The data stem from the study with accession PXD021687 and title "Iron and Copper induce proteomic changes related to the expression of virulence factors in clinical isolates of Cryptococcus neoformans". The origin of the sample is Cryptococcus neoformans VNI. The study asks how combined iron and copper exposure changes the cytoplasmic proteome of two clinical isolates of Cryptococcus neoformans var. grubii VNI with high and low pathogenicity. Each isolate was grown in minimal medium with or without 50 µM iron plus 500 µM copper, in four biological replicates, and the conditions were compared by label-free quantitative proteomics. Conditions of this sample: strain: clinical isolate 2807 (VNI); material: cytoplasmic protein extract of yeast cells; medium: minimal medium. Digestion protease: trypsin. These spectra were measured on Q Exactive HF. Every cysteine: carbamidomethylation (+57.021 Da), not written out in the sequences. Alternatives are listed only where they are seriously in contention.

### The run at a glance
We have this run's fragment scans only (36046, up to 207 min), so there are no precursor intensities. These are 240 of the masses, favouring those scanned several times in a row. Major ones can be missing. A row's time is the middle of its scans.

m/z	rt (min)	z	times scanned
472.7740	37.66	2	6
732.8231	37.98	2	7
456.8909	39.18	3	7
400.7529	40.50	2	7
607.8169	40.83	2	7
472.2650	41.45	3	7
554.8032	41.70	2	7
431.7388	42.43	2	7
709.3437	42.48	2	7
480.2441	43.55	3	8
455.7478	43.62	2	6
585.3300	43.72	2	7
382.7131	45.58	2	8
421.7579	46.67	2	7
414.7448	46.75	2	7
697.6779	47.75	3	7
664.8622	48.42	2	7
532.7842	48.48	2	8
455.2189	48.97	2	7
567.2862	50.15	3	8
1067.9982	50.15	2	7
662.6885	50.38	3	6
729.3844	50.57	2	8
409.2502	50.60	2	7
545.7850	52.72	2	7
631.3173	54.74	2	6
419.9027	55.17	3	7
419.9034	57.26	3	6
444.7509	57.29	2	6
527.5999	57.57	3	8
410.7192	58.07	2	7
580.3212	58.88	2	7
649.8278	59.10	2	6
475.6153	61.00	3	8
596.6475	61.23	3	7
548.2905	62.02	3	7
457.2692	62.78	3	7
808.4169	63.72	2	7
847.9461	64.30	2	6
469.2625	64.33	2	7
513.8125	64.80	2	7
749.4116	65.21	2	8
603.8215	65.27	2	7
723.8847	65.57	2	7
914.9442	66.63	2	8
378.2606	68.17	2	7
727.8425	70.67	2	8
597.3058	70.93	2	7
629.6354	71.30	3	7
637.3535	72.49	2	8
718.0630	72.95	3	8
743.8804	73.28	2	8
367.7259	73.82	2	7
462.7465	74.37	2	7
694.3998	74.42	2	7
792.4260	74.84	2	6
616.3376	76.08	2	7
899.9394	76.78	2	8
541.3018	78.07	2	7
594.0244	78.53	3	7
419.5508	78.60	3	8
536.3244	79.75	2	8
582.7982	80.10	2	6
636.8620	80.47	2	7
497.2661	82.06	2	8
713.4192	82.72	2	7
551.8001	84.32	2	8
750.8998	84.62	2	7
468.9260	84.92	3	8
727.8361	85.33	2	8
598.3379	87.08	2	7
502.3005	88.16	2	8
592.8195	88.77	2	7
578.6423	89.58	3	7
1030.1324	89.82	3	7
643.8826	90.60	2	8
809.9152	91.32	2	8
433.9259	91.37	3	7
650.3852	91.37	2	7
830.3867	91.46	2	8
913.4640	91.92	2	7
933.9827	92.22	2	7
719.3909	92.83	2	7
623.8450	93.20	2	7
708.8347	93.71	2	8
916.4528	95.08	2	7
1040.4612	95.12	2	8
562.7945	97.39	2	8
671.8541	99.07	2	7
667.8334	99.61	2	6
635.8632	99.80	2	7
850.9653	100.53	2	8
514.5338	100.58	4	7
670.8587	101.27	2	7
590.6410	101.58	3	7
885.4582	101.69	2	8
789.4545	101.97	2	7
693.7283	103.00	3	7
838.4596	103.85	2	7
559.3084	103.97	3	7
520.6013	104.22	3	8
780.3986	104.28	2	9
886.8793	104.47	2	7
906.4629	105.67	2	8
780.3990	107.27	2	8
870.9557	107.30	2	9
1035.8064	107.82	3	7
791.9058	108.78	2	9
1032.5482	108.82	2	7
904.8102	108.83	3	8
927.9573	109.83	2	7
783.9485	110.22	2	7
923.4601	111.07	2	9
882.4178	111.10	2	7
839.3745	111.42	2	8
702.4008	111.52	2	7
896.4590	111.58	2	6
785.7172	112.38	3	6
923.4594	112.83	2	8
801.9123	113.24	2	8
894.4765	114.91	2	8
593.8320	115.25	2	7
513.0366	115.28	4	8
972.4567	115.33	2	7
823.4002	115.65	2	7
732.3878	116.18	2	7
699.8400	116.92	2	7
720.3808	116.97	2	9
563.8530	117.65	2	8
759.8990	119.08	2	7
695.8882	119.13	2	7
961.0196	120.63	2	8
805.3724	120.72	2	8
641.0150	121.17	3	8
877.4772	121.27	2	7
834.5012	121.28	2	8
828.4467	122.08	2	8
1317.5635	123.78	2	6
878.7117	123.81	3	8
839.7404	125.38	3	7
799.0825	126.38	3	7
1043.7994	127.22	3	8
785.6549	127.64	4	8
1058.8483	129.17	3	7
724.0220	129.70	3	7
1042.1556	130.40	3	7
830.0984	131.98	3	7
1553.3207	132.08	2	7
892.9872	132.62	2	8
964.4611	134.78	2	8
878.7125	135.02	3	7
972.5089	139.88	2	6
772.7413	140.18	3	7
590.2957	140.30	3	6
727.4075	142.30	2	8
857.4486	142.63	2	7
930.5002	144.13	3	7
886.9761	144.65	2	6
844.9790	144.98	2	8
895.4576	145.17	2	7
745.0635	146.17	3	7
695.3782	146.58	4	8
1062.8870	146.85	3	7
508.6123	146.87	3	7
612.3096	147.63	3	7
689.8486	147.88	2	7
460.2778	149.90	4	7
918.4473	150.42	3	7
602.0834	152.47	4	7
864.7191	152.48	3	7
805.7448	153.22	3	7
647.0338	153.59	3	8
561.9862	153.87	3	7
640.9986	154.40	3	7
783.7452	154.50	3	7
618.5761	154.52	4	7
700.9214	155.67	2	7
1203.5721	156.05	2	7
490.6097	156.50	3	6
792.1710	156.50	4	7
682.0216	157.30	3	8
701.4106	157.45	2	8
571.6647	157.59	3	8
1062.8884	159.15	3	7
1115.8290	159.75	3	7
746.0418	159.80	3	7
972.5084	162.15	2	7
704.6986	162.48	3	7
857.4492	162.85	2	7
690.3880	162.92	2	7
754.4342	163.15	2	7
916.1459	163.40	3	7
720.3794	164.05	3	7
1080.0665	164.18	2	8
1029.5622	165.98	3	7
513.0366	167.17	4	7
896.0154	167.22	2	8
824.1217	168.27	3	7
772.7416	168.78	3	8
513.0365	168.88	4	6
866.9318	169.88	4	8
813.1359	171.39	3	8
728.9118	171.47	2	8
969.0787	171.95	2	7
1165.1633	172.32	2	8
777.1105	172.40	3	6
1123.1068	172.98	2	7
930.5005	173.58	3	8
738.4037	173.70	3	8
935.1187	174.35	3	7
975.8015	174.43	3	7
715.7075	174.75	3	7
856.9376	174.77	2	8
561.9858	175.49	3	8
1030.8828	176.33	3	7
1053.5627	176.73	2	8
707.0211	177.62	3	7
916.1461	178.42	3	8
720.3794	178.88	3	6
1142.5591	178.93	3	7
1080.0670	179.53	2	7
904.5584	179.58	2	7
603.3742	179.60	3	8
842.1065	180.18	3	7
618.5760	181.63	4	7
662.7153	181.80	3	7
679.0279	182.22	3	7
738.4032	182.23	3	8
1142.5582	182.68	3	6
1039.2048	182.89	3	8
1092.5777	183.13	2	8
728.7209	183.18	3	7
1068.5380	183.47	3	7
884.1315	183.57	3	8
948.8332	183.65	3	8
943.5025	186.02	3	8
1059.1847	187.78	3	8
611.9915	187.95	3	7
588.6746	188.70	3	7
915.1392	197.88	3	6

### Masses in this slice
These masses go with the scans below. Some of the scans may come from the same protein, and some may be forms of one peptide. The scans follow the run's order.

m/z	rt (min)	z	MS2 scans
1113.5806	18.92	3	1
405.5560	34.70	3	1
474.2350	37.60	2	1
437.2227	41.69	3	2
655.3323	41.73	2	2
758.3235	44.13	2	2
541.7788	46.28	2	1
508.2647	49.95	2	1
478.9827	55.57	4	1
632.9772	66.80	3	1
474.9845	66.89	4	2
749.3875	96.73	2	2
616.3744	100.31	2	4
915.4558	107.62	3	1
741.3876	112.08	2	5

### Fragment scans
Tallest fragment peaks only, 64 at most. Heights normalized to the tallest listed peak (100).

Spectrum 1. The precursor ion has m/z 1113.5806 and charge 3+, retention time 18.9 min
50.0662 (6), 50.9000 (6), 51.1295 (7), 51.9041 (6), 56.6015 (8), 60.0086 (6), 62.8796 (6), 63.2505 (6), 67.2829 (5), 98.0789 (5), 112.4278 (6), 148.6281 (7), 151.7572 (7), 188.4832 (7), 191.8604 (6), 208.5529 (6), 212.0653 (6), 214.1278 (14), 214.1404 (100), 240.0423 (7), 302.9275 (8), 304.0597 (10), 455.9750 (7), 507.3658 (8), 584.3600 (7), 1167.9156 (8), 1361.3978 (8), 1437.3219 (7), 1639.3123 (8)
Matched peaks: none made
Top hit: unidentified

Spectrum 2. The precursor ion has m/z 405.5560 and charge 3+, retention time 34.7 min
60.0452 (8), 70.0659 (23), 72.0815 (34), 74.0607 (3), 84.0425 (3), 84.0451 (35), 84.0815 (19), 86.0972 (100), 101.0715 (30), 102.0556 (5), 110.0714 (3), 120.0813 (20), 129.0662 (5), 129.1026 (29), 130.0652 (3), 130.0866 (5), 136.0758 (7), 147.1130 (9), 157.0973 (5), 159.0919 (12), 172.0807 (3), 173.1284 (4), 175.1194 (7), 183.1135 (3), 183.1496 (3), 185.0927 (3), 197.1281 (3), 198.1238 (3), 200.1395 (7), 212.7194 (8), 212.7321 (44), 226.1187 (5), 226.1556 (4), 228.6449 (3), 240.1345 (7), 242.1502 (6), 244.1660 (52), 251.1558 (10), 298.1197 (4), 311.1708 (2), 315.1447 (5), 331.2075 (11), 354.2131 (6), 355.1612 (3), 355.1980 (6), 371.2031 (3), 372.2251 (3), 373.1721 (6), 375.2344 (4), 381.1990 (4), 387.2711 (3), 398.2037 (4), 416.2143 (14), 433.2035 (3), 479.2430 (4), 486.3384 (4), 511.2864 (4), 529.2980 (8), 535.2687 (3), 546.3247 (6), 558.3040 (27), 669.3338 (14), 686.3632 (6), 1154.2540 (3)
Matched peaks: 147.11 -> y1, 74.06 -> y1(2+), 244.17 -> y2, 372.23 -> y3, 558.30 -> y4, 686.36 -> y5, 200.14 -> b2, 416.21 -> b4, 529.30 -> b5, 129.10 -> y1-H2O, 130.09 -> y1-NH3, 226.16 -> y2-H2O, 354.21 -> y3-H2O, 355.20 -> y3-NH3, 669.33 -> y5-NH3, 183.11 -> b2-NH3, 311.17 -> b3-H2O, 398.20 -> b4-H2O, 511.29 -> b5-H2O, 198.12 -> QP-CO internal, 226.12 -> QP internal, 242.15 -> LQ internal, 315.14 -> QW internal, 60.05 -> Imm-S, 70.07 -> Imm-P, 84.05 -> Imm-E-H2O, 84.08 -> Imm-K-NH3, 86.10 -> Imm-L/I, 101.07 -> Imm-Q, 102.06 -> Imm-E, 159.09 -> Imm-W
Top hit: AKESLQWQPK [firm, 99%]
Source protein: UDP-glucuronic acid decarboxylase 1 (CNAG_03322, J9VQK9)

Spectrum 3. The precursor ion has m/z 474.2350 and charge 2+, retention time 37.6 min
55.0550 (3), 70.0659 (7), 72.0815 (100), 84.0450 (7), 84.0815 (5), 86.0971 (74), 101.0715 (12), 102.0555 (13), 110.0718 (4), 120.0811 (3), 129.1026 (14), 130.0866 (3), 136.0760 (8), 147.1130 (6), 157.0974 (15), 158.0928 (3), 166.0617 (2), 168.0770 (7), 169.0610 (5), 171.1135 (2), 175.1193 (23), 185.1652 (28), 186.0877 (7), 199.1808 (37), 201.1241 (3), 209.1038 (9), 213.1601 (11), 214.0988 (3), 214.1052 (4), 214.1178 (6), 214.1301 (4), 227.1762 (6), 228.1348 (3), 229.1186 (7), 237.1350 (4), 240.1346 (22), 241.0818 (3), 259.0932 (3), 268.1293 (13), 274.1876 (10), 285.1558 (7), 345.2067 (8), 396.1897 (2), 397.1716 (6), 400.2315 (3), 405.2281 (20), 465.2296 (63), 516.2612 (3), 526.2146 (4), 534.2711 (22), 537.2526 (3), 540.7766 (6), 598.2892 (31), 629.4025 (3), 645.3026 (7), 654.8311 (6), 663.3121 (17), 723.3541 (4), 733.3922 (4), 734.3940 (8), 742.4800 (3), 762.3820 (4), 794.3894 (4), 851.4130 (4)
Matched peaks: 175.12 -> y1, 274.19 -> y2, 405.23 -> y3, 534.27 -> y4, 663.31 -> y5, 762.38 -> y6, 186.09 -> b2, 285.16 -> b3, 516.26 -> y4-H2O, 645.30 -> y5-H2O, 168.08 -> b2-H2O, 169.06 -> b2-NH3, 268.13 -> b3-NH3, 396.19 -> b4-H2O, 397.17 -> b4-NH3, 526.21 -> b5-NH3, 101.07 -> a1, 158.09 -> a2, 465.23 -> precursor-H2O(2+), 129.10 -> GV-CO internal, 157.10 -> GV internal, 201.12 -> VE-CO internal, 229.12 -> VE internal, 241.08 -> EE-H2O internal, 259.09 -> EE internal, 72.08 -> Imm-V, 84.05 -> Imm-E-H2O, 102.06 -> Imm-E
Top hit: QGVEEMVR [firm, 99%]
Source protein: UDP-glucuronic acid decarboxylase 1 (CNAG_03322, J9VQK9)

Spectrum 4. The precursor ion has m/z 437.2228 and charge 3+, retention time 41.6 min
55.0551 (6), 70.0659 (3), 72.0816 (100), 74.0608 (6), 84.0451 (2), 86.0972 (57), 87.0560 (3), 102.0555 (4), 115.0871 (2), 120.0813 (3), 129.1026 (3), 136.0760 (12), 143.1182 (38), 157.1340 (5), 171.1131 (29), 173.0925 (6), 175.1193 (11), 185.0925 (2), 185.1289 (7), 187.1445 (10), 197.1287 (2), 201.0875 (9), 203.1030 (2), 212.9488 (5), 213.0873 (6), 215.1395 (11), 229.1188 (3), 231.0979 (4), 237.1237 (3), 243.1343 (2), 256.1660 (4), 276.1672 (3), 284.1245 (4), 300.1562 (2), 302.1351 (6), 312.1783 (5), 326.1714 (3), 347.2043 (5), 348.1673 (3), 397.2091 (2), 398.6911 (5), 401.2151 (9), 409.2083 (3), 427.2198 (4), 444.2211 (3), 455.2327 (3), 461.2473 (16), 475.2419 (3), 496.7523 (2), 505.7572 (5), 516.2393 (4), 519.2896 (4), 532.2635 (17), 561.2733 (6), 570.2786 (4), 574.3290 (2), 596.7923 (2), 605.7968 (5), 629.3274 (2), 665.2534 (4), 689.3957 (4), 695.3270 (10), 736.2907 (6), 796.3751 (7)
Matched peaks: 175.12 -> y1, 312.18 -> y2, 475.24 -> y3, 532.26 -> y4, 695.33 -> y5, 348.17 -> y5(2+), 796.38 -> y6, 398.69 -> y6(2+), 455.23 -> y7(2+), 505.76 -> y8(2+), 570.28 -> y9(2+), 605.80 -> y10(2+), 171.11 -> b2, 300.16 -> b3, 496.75 -> y8-H2O(2+), 561.27 -> y9-H2O(2+), 596.79 -> y10-H2O(2+), 143.12 -> a2, 173.09 -> AE-CO internal, 187.14 -> TL-CO internal, 197.13 -> TL-H2O internal, 201.09 -> AE internal, 203.10 -> ET-CO internal, 213.09 -> ET-H2O internal, 215.14 -> TL internal, 231.10 -> ET internal, 284.12 -> AET-H2O internal, 302.14 -> AET internal, 72.08 -> Imm-V, 74.06 -> Imm-T, 84.05 -> Imm-E-H2O, 86.10 -> Imm-L/I, 102.06 -> Imm-E, 136.08 -> Imm-Y
Top hit: VAETLTYGYHR [firm, 99%]
Source protein: UDP-glucuronic acid decarboxylase 1 (CNAG_03322, J9VQK9)

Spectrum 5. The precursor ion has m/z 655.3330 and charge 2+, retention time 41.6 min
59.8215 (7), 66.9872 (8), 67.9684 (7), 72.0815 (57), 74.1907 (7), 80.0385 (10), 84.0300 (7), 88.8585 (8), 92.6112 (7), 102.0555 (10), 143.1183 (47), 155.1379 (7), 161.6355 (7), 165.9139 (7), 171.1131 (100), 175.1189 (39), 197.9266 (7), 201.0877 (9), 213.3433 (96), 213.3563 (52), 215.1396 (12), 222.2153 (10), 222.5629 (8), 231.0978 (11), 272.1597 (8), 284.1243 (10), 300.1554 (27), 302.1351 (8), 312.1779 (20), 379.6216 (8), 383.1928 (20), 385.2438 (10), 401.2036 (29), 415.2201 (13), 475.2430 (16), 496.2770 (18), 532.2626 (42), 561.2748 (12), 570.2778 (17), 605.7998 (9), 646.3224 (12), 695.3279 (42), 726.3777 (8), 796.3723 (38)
Same neutral mass as scan 4, at another charge and at about the same time. Recurring here: that scan's y1, y2, y3, y4, y5, y6, y9(2+) and y10(2+).
Matched peaks: 175.12 -> y1, 312.18 -> y2, 475.24 -> y3, 532.26 -> y4, 695.33 -> y5, 796.37 -> y6, 570.28 -> y9(2+), 605.80 -> y10(2+), 171.11 -> b2, 300.16 -> b3, 401.20 -> b4, 561.27 -> y9-H2O(2+), 383.19 -> b4-H2O, 496.28 -> b5-H2O, 143.12 -> a2, 272.16 -> a3, 646.32 -> precursor-H2O(2+), 201.09 -> AE internal, 215.14 -> TL internal, 231.10 -> ET internal, 284.12 -> AET-H2O internal, 302.14 -> AET internal, 415.22 -> AETL internal, 72.08 -> Imm-V, 102.06 -> Imm-E
Top hit: VAETLTYGYHR [firm, 99%]
Source protein: UDP-glucuronic acid decarboxylase 1 (CNAG_03322, J9VQK9)

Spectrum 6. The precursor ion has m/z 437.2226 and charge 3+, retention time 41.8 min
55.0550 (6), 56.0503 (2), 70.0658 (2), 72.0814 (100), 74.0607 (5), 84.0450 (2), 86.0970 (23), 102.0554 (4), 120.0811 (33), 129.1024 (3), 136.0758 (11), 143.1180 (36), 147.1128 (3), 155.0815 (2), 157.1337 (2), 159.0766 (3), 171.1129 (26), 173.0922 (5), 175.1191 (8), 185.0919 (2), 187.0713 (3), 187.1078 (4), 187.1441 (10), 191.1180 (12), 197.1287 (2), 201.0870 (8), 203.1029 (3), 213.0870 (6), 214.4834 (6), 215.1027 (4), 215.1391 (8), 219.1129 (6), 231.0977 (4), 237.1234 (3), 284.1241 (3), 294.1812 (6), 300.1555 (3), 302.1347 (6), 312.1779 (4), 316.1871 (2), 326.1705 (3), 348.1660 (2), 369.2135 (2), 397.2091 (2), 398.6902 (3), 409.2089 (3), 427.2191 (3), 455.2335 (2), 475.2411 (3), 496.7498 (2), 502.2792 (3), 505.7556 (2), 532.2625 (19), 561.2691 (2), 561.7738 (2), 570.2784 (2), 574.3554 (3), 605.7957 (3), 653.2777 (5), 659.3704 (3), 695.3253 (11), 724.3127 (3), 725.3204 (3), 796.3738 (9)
Same precursor as scan 4 and at about the same time. The peaks in common include that scan's y5, y5(2+), y6, y6(2+), y7(2+), y8(2+), y9(2+) and y10(2+).
Matched peaks: 175.12 -> y1, 312.18 -> y2, 475.24 -> y3, 532.26 -> y4, 695.33 -> y5, 348.17 -> y5(2+), 796.37 -> y6, 398.69 -> y6(2+), 455.23 -> y7(2+), 505.76 -> y8(2+), 570.28 -> y9(2+), 605.80 -> y10(2+), 171.11 -> b2, 300.16 -> b3, 496.75 -> y8-H2O(2+), 561.27 -> y9-H2O(2+), 143.12 -> a2, 173.09 -> AE-CO internal, 187.14 -> TL-CO internal, 197.13 -> TL-H2O internal, 201.09 -> AE internal, 203.10 -> ET-CO internal, 213.09 -> ET-H2O internal, 215.14 -> TL internal, 231.10 -> ET internal, 284.12 -> AET-H2O internal, 302.13 -> AET internal, 316.19 -> TLT internal, 72.08 -> Imm-V, 74.06 -> Imm-T, 84.05 -> Imm-E-H2O, 86.10 -> Imm-L/I, 102.06 -> Imm-E, 136.08 -> Imm-Y, 561.77 -> y9-H2O(2+) iso1
Top hit: VAETLTYGYHR [firm, 99%]
Source protein: UDP-glucuronic acid decarboxylase 1 (CNAG_03322, J9VQK9)

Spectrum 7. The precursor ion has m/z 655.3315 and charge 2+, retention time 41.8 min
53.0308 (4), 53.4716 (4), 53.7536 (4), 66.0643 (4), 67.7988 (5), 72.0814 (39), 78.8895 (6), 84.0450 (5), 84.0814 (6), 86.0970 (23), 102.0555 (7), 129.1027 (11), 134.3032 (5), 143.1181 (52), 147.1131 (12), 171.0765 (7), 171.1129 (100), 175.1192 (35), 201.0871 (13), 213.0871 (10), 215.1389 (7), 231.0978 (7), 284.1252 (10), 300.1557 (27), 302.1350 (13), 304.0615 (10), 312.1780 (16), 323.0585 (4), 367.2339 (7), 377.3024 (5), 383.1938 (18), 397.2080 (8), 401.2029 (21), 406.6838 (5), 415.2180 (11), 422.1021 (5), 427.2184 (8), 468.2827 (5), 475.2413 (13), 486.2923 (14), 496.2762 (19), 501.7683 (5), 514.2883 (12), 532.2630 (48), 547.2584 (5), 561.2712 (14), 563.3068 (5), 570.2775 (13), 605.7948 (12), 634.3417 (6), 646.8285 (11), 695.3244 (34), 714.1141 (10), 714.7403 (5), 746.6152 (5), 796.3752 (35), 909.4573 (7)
Same neutral mass as scan 4, in a different charge state and at about the same time. The peaks in common include that scan's y1, y2, y3, y4, y5, y6, y9(2+) and y10(2+).
Matched peaks: 175.12 -> y1, 312.18 -> y2, 475.24 -> y3, 532.26 -> y4, 695.32 -> y5, 796.38 -> y6, 909.46 -> y7, 570.28 -> y9(2+), 605.79 -> y10(2+), 171.11 -> b2, 300.16 -> b3, 401.20 -> b4, 514.29 -> b5, 561.27 -> y9-H2O(2+), 383.19 -> b4-H2O, 496.28 -> b5-H2O, 143.12 -> a2, 486.29 -> a5, 201.09 -> AE internal, 213.09 -> ET-H2O internal, 215.14 -> TL internal, 231.10 -> ET internal, 284.13 -> AET-H2O internal, 302.14 -> AET internal, 415.22 -> AETL internal, 72.08 -> Imm-V, 84.05 -> Imm-E-H2O, 86.10 -> Imm-L/I, 102.06 -> Imm-E
Top hit: VAETLTYGYHR [firm, 99%]
Source protein: UDP-glucuronic acid decarboxylase 1 (CNAG_03322, J9VQK9)

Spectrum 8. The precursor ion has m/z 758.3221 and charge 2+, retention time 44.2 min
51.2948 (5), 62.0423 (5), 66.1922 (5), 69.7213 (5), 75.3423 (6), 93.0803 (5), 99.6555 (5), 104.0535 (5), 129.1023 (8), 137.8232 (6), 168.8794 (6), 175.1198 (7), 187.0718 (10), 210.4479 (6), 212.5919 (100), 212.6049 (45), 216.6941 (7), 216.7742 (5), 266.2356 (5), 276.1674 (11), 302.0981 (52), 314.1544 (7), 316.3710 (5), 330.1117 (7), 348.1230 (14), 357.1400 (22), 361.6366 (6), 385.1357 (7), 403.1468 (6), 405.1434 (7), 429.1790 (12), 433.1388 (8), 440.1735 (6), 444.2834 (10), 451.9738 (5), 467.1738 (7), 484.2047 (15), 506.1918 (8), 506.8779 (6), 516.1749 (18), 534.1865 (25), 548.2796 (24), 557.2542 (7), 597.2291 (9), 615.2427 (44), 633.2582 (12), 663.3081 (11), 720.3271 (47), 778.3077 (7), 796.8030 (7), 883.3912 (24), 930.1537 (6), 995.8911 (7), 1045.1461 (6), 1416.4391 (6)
Matched peaks: 175.12 -> y1, 276.17 -> y2, 548.28 -> y5, 663.31 -> y6, 720.33 -> y7, 883.39 -> y8, 187.07 -> b2, 302.10 -> b3, 433.14 -> b4, 534.19 -> b5, 633.26 -> b6, 516.17 -> b5-H2O, 615.24 -> b6-H2O, 778.31 -> b7-H2O, 405.14 -> a4, 506.19 -> a5, 330.11 -> DMT-H2O internal, 348.12 -> DMT internal, 104.05 -> Imm-M
Top hit: GEDMTVYGDGSQTR [firm, 99%]
Source protein: UDP-glucuronic acid decarboxylase 1 (CNAG_03322, J9VQK9)

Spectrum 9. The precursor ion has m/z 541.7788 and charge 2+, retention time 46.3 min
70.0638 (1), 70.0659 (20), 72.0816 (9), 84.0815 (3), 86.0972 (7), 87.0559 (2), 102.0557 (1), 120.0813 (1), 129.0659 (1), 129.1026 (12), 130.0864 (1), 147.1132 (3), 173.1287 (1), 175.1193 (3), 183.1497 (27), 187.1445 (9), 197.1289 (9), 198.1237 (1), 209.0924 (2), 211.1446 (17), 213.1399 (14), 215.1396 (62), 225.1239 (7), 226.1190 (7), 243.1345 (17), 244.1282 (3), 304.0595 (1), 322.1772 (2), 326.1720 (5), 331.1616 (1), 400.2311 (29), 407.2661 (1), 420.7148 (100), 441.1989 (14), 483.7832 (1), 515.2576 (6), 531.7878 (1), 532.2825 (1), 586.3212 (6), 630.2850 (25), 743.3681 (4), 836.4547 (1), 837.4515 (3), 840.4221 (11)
Matched peaks: 175.12 -> y1, 400.23 -> y3, 515.26 -> y4, 630.29 -> y5, 743.37 -> y6, 840.42 -> y7, 420.71 -> y7(2+), 243.13 -> b2, 225.12 -> b2-H2O, 322.18 -> b3-H2O, 102.06 -> a1, 215.14 -> a2, 183.15 -> IP-CO internal, 198.12 -> PQ-CO internal, 211.14 -> IP internal, 226.12 -> PQ internal, 326.17 -> PID internal, 441.20 -> PIDD internal, 70.07 -> Imm-P, 86.10 -> Imm-L/I
Top hit: EIPIDDPQR [firm, 99%]
Source protein: UDP-glucuronic acid decarboxylase 1 (CNAG_03322, J9VQK9)

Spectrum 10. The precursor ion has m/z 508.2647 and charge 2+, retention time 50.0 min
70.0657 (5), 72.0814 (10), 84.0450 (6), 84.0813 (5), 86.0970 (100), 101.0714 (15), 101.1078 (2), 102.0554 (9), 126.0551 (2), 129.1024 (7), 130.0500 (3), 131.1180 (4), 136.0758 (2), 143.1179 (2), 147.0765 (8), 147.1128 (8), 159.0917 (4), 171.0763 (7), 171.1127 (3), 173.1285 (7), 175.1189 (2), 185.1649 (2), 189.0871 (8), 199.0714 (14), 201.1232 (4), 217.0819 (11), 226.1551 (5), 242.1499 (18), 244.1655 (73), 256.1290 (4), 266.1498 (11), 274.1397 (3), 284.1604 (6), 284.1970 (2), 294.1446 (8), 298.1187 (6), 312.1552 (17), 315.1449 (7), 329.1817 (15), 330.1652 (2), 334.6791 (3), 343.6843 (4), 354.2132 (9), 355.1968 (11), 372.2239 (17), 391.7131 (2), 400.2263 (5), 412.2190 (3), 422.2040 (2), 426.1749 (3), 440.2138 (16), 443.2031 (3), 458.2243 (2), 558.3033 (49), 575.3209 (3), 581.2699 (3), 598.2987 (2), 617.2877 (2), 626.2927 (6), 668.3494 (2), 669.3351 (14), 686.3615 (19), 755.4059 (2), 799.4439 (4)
Against scan 2, this peptide measures about 199.13 Da lighter. Recurring here: scan 2's y1, y2, y3, y4 and y5. Shifted by that mass: that scan's b4 to 217.08 (b2 here), b5 to 330.17 (b3 here).
Matched peaks: 147.11 -> y1, 244.17 -> y2, 372.22 -> y3, 558.30 -> y4, 686.36 -> y5, 343.68 -> y5(2+), 799.44 -> y6, 400.23 -> y6(2+), 217.08 -> b2, 330.17 -> b3, 458.22 -> b4, 129.10 -> y1-H2O, 226.16 -> y2-H2O, 354.21 -> y3-H2O, 355.20 -> y3-NH3, 669.34 -> y5-NH3, 391.71 -> y6-NH3(2+), 199.07 -> b2-H2O, 312.16 -> b3-H2O, 440.21 -> b4-H2O, 626.29 -> b5-H2O, 102.06 -> a1, 189.09 -> a2, 173.13 -> SL-CO internal, 201.12 -> SL internal, 242.15 -> LQ internal, 315.14 -> QW internal, 329.18 -> SLQ internal, 443.20 -> QWQ internal, 70.07 -> Imm-P, 84.05 -> Imm-E-H2O, 84.08 -> Imm-K-NH3, 86.10 -> Imm-L/I, 101.07 -> Imm-Q, 101.11 -> Imm-K, 159.09 -> Imm-W
Top hit: ESLQWQPK [firm, 99%]
Source protein: UDP-glucuronic acid decarboxylase 1 (CNAG_03322, J9VQK9)

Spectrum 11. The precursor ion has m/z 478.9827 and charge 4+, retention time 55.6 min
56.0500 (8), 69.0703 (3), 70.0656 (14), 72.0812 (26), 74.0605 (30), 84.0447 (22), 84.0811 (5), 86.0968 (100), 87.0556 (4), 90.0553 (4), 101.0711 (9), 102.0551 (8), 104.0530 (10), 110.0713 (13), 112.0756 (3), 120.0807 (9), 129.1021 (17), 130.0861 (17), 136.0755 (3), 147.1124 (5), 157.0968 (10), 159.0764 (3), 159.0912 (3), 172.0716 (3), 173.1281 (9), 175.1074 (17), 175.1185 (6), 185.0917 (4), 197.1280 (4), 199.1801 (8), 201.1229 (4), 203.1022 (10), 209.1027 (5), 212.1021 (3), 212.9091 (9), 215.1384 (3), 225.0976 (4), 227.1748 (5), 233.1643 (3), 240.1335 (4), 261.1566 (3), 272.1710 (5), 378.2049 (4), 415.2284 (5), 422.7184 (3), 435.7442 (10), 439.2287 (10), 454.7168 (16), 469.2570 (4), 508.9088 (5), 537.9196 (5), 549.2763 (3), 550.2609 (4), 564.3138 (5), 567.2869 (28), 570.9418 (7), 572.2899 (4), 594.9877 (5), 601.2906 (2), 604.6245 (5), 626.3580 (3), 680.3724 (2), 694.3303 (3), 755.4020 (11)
Matched peaks: 175.12 -> y1, 550.26 -> y4, 454.72 -> y7(2+), 601.29 -> y10(2+), 694.33 -> y11(2+), 508.91 -> y12(3+), 537.92 -> y13(3+), 570.94 -> y14(3+), 604.62 -> y15(3+), 203.10 -> b2, 422.72 -> y7-CH4SO(2+), 185.09 -> b2-H2O, 74.06 -> a1, 175.11 -> a2, 70.07 -> Imm-P, 72.08 -> Imm-V, 84.04 -> Imm-E-H2O, 87.06 -> Imm-N, 102.06 -> Imm-E, 104.05 -> Imm-M, 110.07 -> Imm-H, 120.08 -> Imm-F, 159.09 -> Imm-W
Top hit: TTVSHWVGHPNFEM[Oxidation]VR [firm, 99%]
Source protein: UDP-glucuronic acid decarboxylase 1 (CNAG_03322, J9VQK9)

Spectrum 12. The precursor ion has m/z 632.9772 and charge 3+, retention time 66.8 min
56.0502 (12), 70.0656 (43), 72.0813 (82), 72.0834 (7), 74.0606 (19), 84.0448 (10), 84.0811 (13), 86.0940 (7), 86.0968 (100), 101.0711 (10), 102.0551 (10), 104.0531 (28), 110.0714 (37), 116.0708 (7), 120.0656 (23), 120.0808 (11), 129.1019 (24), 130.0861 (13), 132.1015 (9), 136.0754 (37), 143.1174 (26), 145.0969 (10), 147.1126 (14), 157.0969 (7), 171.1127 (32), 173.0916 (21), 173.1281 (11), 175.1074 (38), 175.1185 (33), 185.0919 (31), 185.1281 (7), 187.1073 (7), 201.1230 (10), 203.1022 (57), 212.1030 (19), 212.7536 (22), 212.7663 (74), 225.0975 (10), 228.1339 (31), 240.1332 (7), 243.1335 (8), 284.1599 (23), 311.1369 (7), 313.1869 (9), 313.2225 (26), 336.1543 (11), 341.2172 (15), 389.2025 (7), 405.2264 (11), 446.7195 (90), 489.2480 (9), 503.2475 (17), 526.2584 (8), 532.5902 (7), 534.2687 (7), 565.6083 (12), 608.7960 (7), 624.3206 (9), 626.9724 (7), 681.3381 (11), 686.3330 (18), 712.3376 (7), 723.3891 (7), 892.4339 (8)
Compared with scan 11, this peptide measures about 15.99 Da lighter. The peaks in common include that scan's b2 and y1. Shifted by that mass, divided by the ion's charge: scan 11's y4 to 534.27, y7(2+) to 446.72, y11(2+) to 686.33, y13(3+) to 532.59, y14(3+) to 565.61.
Matched peaks: 175.12 -> y1, 405.23 -> y3, 534.27 -> y4, 681.34 -> y5, 892.43 -> y7, 446.72 -> y7(2+), 686.33 -> y11(2+), 532.59 -> y13(3+), 565.61 -> y14(3+), 203.10 -> b2, 389.20 -> b4, 526.26 -> b5, 712.34 -> b6, 503.25 -> b9(2+), 608.80 -> b11(2+), 185.09 -> b2-H2O, 284.16 -> b3-H2O, 74.06 -> a1, 175.11 -> a2, 626.97 -> precursor-H2O(3+), 129.10 -> VG-CO internal, 157.10 -> VG internal, 173.13 -> TV-CO internal, 187.11 -> VS internal, 201.12 -> TV internal, 212.10 -> PN internal, 225.10 -> SH internal, 70.07 -> Imm-P, 72.08 -> Imm-V, 84.04 -> Imm-E-H2O, 102.06 -> Imm-E, 104.05 -> Imm-M, 110.07 -> Imm-H, 120.08 -> Imm-F
Top hit: TTVSHWVGHPNFEMVR [firm, 99%]
Source protein: UDP-glucuronic acid decarboxylase 1 (CNAG_03322, J9VQK9)

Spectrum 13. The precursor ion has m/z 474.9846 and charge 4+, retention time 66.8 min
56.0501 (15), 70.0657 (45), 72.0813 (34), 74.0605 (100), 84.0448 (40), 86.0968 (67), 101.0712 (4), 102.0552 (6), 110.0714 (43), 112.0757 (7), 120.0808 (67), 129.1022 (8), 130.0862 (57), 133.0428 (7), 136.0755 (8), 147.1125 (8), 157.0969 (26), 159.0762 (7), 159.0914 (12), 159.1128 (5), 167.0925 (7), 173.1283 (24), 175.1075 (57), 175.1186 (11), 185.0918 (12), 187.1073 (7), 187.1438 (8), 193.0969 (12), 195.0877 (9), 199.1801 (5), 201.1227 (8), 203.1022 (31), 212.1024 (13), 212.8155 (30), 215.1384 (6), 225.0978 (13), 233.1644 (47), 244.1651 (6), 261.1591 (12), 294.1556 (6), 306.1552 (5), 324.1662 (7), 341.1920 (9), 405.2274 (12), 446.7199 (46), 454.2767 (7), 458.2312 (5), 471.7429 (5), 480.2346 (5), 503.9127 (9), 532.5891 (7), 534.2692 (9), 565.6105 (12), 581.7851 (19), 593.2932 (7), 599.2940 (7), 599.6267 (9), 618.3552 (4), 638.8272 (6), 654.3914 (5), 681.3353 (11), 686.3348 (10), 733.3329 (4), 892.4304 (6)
Same neutral mass as scan 12, in a different charge state and at about the same time. The peaks in common include scan 12's y3, y4, y5, y7, y7(2+), y11(2+), y13(3+) and y14(3+).
Matched peaks: 175.12 -> y1, 405.23 -> y3, 534.27 -> y4, 681.34 -> y5, 892.43 -> y7, 446.72 -> y7(2+), 593.29 -> y10(2+), 686.33 -> y11(2+), 532.59 -> y13(3+), 565.61 -> y14(3+), 599.29 -> y15(3+), 203.10 -> b2, 185.09 -> b2-H2O, 74.06 -> a1, 175.11 -> a2, 129.10 -> VG-CO internal, 157.10 -> VG internal, 159.11 -> VS-CO internal, 167.09 -> GH-CO internal, 173.13 -> TV-CO internal, 187.11 -> VS internal, 195.09 -> GH internal, 201.12 -> TV internal, 212.10 -> PN internal, 225.10 -> SH internal, 294.16 -> VGH internal, 306.16 -> VSH-H2O internal, 324.17 -> VSH internal, 480.23 -> HWVG internal, 70.07 -> Imm-P, 72.08 -> Imm-V, 84.04 -> Imm-E-H2O, 102.06 -> Imm-E, 110.07 -> Imm-H, 120.08 -> Imm-F, 159.09 -> Imm-W, 599.63 -> y15(3+) iso1
Top hit: TTVSHWVGHPNFEMVR [firm, 99%]
Source protein: UDP-glucuronic acid decarboxylase 1 (CNAG_03322, J9VQK9)

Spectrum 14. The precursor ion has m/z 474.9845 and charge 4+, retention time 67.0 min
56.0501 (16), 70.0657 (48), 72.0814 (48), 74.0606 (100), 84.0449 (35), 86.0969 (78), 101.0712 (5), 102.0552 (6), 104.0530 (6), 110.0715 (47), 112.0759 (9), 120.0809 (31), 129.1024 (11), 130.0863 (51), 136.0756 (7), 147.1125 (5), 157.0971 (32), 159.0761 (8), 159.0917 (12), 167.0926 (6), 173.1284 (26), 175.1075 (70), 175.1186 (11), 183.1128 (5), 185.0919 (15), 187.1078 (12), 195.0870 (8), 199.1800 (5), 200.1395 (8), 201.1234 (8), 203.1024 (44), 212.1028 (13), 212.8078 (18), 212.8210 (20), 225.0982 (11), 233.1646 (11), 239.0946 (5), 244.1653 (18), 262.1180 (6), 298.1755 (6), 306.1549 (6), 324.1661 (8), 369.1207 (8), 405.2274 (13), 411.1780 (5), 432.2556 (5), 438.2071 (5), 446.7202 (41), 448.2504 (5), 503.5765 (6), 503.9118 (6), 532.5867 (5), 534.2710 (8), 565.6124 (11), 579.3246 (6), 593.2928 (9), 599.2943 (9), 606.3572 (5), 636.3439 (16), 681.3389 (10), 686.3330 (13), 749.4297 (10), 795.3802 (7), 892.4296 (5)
The same precursor as scan 13 and at about the same time. Shared peaks include that scan's y5, y7, y7(2+), y10(2+), y11(2+), y13(3+), y14(3+) and y15(3+).
Matched peaks: 175.12 -> y1, 405.23 -> y3, 534.27 -> y4, 681.34 -> y5, 795.38 -> y6, 892.43 -> y7, 446.72 -> y7(2+), 593.29 -> y10(2+), 686.33 -> y11(2+), 503.58 -> y12(3+), 532.59 -> y13(3+), 565.61 -> y14(3+), 599.29 -> y15(3+), 203.10 -> b2, 438.21 -> y7-NH3(2+), 185.09 -> b2-H2O, 74.06 -> a1, 175.11 -> a2, 129.10 -> VG-CO internal, 157.10 -> VG internal, 167.09 -> GH-CO internal, 173.13 -> TV-CO internal, 183.11 -> TV-H2O internal, 187.11 -> VS internal, 195.09 -> GH internal, 201.12 -> TV internal, 212.10 -> PN internal, 225.10 -> SH internal, 262.12 -> NF internal, 306.15 -> VSH-H2O internal, 324.17 -> VSH internal, 411.18 -> SHW internal, 70.07 -> Imm-P, 72.08 -> Imm-V, 84.04 -> Imm-E-H2O, 102.06 -> Imm-E, 104.05 -> Imm-M, 110.07 -> Imm-H, 120.08 -> Imm-F, 159.09 -> Imm-W, 503.91 -> y12(3+) iso1
Top hit: TTVSHWVGHPNFEMVR [firm, 99%]
Source protein: UDP-glucuronic acid decarboxylase 1 (CNAG_03322, J9VQK9)

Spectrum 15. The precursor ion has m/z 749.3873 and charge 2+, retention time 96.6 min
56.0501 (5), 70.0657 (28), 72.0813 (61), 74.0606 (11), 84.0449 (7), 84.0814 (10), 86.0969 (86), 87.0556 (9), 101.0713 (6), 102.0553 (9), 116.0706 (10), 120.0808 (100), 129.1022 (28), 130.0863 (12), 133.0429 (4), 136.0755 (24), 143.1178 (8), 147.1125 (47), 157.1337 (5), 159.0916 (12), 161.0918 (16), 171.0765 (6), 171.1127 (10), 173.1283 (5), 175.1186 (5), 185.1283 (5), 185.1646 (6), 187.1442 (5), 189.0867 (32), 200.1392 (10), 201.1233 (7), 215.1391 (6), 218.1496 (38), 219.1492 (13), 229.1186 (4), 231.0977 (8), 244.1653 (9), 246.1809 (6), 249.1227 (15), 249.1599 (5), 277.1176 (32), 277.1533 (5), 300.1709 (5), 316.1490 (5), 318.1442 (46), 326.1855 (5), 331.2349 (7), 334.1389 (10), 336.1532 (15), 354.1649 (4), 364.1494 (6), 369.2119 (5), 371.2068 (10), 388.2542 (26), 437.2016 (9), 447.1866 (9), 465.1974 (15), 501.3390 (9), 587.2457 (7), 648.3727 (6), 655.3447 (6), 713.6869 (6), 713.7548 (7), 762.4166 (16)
Matched peaks: 147.11 -> y1, 218.15 -> y2, 331.23 -> y3, 388.25 -> y4, 501.34 -> y5, 648.37 -> y6, 762.42 -> y7, 655.34 -> y12(2+), 189.09 -> b2, 336.15 -> b3, 465.20 -> b4, 129.10 -> y1-H2O, 130.09 -> y1-NH3, 200.14 -> y2-H2O, 201.12 -> y2-NH3, 171.08 -> b2-H2O, 318.14 -> b3-H2O, 447.19 -> b4-H2O, 74.06 -> a1, 161.09 -> a2, 437.20 -> a4, 143.12 -> LG-CO internal, 157.13 -> LA-CO internal, 171.11 -> LG internal, 185.13 -> LA internal, 187.14 -> TL-CO internal, 215.14 -> TL internal, 249.12 -> FE-CO internal, 277.12 -> FE internal, 334.14 -> FEG internal, 364.15 -> SFE internal, 84.04 -> Imm-E-H2O, 84.08 -> Imm-K-NH3, 86.10 -> Imm-L/I, 87.06 -> Imm-N, 102.06 -> Imm-E, 120.08 -> Imm-F
Top hit: TSFEGTLNM[Oxidation]LGLAK [firm, 99%]
Source protein: UDP-glucuronic acid decarboxylase 1 (CNAG_03322, J9VQK9)

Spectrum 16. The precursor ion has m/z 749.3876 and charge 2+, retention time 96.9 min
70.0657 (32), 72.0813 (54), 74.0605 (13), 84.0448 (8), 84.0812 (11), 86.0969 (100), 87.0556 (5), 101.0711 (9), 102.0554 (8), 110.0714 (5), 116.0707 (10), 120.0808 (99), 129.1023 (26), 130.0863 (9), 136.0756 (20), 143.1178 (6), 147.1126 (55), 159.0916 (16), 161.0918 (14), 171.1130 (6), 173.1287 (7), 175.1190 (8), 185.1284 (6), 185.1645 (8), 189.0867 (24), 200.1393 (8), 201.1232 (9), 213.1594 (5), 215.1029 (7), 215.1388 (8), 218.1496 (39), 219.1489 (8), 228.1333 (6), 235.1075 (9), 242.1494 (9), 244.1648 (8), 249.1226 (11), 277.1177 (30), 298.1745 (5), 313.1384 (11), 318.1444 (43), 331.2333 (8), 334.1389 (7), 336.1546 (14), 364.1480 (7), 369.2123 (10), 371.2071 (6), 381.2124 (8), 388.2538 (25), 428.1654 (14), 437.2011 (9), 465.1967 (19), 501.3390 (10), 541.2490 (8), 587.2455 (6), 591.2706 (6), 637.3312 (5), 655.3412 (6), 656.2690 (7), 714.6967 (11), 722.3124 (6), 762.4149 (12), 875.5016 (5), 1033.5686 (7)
The same precursor as scan 15 and at about the same time. Shared peaks include scan 15's b4, y1, y2, y3, y4, y5, y7 and y12(2+).
Matched peaks: 147.11 -> y1, 218.15 -> y2, 331.23 -> y3, 388.25 -> y4, 501.34 -> y5, 762.41 -> y7, 875.50 -> y8, 1033.57 -> y10, 655.34 -> y12(2+), 189.09 -> b2, 336.15 -> b3, 465.20 -> b4, 129.10 -> y1-H2O, 130.09 -> y1-NH3, 200.14 -> y2-H2O, 201.12 -> y2-NH3, 318.14 -> b3-H2O, 74.06 -> a1, 161.09 -> a2, 437.20 -> a4, 143.12 -> LG-CO internal, 171.11 -> LG internal, 185.13 -> LA internal, 215.14 -> TL internal, 228.13 -> LN internal, 235.11 -> SF internal, 242.15 -> GLA internal, 249.12 -> FE-CO internal, 277.12 -> FE internal, 334.14 -> FEG internal, 364.15 -> SFE internal, 84.04 -> Imm-E-H2O, 84.08 -> Imm-K-NH3, 86.10 -> Imm-L/I, 87.06 -> Imm-N, 102.06 -> Imm-E, 120.08 -> Imm-F
Top hit: TSFEGTLNM[Oxidation]LGLAK [firm, 99%]
Source protein: UDP-glucuronic acid decarboxylase 1 (CNAG_03322, J9VQK9)

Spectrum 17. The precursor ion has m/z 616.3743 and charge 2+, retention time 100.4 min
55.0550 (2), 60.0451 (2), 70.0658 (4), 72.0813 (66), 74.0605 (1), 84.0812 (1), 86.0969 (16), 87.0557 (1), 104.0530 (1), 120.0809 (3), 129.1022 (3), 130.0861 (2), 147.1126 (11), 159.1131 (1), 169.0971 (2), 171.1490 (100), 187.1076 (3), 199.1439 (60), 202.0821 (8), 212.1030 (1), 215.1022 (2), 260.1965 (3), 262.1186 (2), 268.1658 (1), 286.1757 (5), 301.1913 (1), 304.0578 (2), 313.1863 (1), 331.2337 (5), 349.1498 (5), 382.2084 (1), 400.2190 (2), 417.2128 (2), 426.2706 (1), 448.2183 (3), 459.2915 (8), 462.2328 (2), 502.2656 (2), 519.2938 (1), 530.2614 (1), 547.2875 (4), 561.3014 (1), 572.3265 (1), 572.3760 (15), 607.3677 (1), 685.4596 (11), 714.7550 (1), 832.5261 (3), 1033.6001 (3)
Matched peaks: 147.11 -> y1, 260.20 -> y2, 331.23 -> y3, 459.29 -> y4, 572.38 -> y5, 685.46 -> y6, 832.53 -> y7, 1033.60 -> y9, 199.14 -> b2, 286.18 -> b3, 400.22 -> b4, 547.29 -> b5, 129.10 -> y1-H2O, 130.09 -> y1-NH3, 268.17 -> b3-H2O, 382.21 -> b4-H2O, 530.26 -> b5-NH3, 171.15 -> a2, 519.29 -> a5, 607.37 -> precursor-H2O(2+), 159.11 -> VS-CO internal, 169.10 -> VS-H2O internal, 187.11 -> VS internal, 202.08 -> SN internal, 262.12 -> NF internal, 313.19 -> IQA internal, 349.15 -> SNF internal, 426.27 -> IIQA internal, 448.22 -> VSNF internal, 462.23 -> SNFI internal, 60.05 -> Imm-S, 72.08 -> Imm-V, 84.08 -> Imm-K-NH3, 86.10 -> Imm-L/I, 87.06 -> Imm-N, 120.08 -> Imm-F
Top hit: VVSNFIIQALK [firm, 99%]
Source protein: UDP-glucuronic acid decarboxylase 1 (CNAG_03322, J9VQK9)

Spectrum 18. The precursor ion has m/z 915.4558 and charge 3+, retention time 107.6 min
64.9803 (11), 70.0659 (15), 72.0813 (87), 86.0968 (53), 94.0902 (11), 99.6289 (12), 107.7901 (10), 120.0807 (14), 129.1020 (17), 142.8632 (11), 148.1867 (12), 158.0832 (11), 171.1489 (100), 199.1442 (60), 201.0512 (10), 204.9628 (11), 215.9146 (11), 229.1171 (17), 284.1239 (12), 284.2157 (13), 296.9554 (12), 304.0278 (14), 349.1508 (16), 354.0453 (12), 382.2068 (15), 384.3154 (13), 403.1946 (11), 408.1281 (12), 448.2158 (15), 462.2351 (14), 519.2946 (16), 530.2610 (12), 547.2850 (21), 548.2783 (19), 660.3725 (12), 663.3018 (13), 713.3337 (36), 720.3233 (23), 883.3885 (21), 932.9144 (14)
Compared with scan 8, the neutral mass is about 1228.72 Da heavier. Shared peaks include that scan's y5, y6, y7 and y8.
Matched peaks: 548.28 -> y5, 663.30 -> y6, 720.32 -> y7, 883.39 -> y8, 199.14 -> b2, 547.29 -> b5, 660.37 -> b6, 382.21 -> b4-H2O, 530.26 -> b5-NH3, 171.15 -> a2, 519.29 -> a5, 349.15 -> SNF internal, 448.22 -> VSNF internal, 462.24 -> SNFI internal, 72.08 -> Imm-V, 86.10 -> Imm-L/I, 120.08 -> Imm-F
Top hit: VVSNFIIQALKGEDM[Oxidation]TVYGDGSQTR [good, 90%]
Source protein: UDP-glucuronic acid decarboxylase 1 (CNAG_03322, J9VQK9)

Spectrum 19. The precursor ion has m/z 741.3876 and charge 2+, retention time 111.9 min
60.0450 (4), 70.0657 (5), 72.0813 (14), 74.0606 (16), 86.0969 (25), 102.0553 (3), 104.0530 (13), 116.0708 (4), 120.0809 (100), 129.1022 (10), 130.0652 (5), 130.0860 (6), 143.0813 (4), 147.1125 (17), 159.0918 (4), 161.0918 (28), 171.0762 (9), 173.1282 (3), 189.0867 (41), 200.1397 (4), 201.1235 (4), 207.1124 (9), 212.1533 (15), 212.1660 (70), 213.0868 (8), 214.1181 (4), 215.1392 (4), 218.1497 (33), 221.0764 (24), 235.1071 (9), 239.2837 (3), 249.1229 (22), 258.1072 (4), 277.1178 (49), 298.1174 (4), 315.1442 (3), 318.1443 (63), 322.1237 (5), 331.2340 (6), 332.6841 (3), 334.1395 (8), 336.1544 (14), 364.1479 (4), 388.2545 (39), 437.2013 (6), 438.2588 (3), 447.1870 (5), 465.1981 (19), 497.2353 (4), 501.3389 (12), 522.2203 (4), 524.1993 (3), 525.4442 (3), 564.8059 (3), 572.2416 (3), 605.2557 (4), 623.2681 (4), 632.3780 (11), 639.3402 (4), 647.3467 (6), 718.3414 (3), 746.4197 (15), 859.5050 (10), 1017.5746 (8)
Against scan 15, this peptide measures about 16.00 Da lighter. Recurring here: scan 15's b2, b3, b4, y1, y2, y3, y4 and y5. Shifted by that mass, divided by the ion's charge: scan 15's y6 to 632.38, y7 to 746.42, y12(2+) to 647.35.
Matched peaks: 147.11 -> y1, 218.15 -> y2, 331.23 -> y3, 388.25 -> y4, 501.34 -> y5, 632.38 -> y6, 746.42 -> y7, 859.51 -> y8, 1017.57 -> y10, 647.35 -> y12(2+), 189.09 -> b2, 336.15 -> b3, 465.20 -> b4, 522.22 -> b5, 623.27 -> b6, 129.10 -> y1-H2O, 130.09 -> y1-NH3, 200.14 -> y2-H2O, 201.12 -> y2-NH3, 564.81 -> y11-H2O(2+), 171.08 -> b2-H2O, 318.14 -> b3-H2O, 447.19 -> b4-H2O, 605.26 -> b6-H2O, 718.34 -> b7-H2O, 74.06 -> a1, 161.09 -> a2, 437.20 -> a4, 207.11 -> SF-CO internal, 215.14 -> TL internal, 235.11 -> SF internal, 249.12 -> FE-CO internal, 277.12 -> FE internal, 334.14 -> FEG internal, 364.15 -> SFE internal, 60.05 -> Imm-S, 86.10 -> Imm-L/I, 102.06 -> Imm-E, 104.05 -> Imm-M, 120.08 -> Imm-F
Top hit: TSFEGTLNMLGLAK [firm, 99%]
Source protein: UDP-glucuronic acid decarboxylase 1 (CNAG_03322, J9VQK9)

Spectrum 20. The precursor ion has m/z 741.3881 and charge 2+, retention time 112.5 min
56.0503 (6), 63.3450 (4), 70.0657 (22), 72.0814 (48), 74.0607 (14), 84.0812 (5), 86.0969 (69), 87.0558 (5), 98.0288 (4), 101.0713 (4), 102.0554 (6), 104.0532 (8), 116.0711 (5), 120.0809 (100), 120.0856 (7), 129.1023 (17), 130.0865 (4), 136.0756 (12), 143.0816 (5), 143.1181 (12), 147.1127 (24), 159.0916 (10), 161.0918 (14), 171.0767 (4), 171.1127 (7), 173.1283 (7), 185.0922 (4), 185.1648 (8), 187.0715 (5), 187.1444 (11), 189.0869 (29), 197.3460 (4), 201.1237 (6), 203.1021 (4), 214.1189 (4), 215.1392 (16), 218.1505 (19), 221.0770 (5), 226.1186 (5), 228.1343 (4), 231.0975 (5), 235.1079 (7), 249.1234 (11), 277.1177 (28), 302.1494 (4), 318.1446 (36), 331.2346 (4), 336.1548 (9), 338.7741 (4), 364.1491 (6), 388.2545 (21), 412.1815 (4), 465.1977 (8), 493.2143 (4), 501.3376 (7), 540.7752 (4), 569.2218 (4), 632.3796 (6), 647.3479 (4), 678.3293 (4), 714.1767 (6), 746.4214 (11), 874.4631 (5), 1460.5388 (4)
The same precursor as scan 19. Shared peaks include that scan's y1, y2, y3, y4, y5, y6, y7 and y12(2+).
Matched peaks: 147.11 -> y1, 218.15 -> y2, 331.23 -> y3, 388.25 -> y4, 501.34 -> y5, 632.38 -> y6, 746.42 -> y7, 647.35 -> y12(2+), 189.09 -> b2, 336.15 -> b3, 465.20 -> b4, 129.10 -> y1-H2O, 130.09 -> y1-NH3, 201.12 -> y2-NH3, 171.08 -> b2-H2O, 318.14 -> b3-H2O, 74.06 -> a1, 161.09 -> a2, 143.12 -> LG-CO internal, 171.11 -> LG internal, 187.07 -> EG internal, 187.14 -> TL-CO internal, 215.14 -> TL internal, 228.13 -> LN internal, 235.11 -> SF internal, 249.12 -> FE-CO internal, 277.12 -> FE internal, 364.15 -> SFE internal, 84.08 -> Imm-K-NH3, 86.10 -> Imm-L/I, 87.06 -> Imm-N, 102.06 -> Imm-E, 104.05 -> Imm-M, 120.08 -> Imm-F
Top hit: TSFEGTLNMLGLAK [firm, 99%]
Source protein: UDP-glucuronic acid decarboxylase 1 (CNAG_03322, J9VQK9)

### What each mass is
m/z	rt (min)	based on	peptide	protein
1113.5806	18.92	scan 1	unlabelled	-
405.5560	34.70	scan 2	AKESLQWQPK	UDP-glucuronic acid decarboxylase 1 (J9VQK9)
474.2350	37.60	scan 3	QGVEEMVR	UDP-glucuronic acid decarboxylase 1 (J9VQK9)
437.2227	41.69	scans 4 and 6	VAETLTYGYHR	UDP-glucuronic acid decarboxylase 1 (J9VQK9)
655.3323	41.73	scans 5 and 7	VAETLTYGYHR	UDP-glucuronic acid decarboxylase 1 (J9VQK9)
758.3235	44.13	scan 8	GEDMTVYGDGSQTR	UDP-glucuronic acid decarboxylase 1 (J9VQK9)
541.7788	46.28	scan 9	EIPIDDPQR	UDP-glucuronic acid decarboxylase 1 (J9VQK9)
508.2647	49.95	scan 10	ESLQWQPK	UDP-glucuronic acid decarboxylase 1 (J9VQK9)
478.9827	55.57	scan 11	TTVSHWVGHPNFEM[Oxidation]VR	UDP-glucuronic acid decarboxylase 1 (J9VQK9)
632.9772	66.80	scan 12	TTVSHWVGHPNFEMVR	UDP-glucuronic acid decarboxylase 1 (J9VQK9)
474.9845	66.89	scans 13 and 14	TTVSHWVGHPNFEMVR	UDP-glucuronic acid decarboxylase 1 (J9VQK9)
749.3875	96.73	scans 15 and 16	TSFEGTLNM[Oxidation]LGLAK	UDP-glucuronic acid decarboxylase 1 (J9VQK9)
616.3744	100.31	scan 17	VVSNFIIQALK	UDP-glucuronic acid decarboxylase 1 (J9VQK9)
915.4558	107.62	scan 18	VVSNFIIQALKGEDM[Oxidation]TVYGDGSQTR	UDP-glucuronic acid decarboxylase 1 (J9VQK9)
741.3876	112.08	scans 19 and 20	TSFEGTLNMLGLAK	UDP-glucuronic acid decarboxylase 1 (J9VQK9)

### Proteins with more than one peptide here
- Scans 2, 3, 4, 5, 6, 7, 8, 9, 10, 11, 12, 13, 14, 15, 16, 17, 18, 19 and 20: 10 peptides of UDP-glucuronic acid decarboxylase 1 (CNAG_03322, J9VQK9). These scans cover residues 126-141, 177-190, 236-246, 272-296, 362-370, 378-387 and 392-399 of its 410 residues.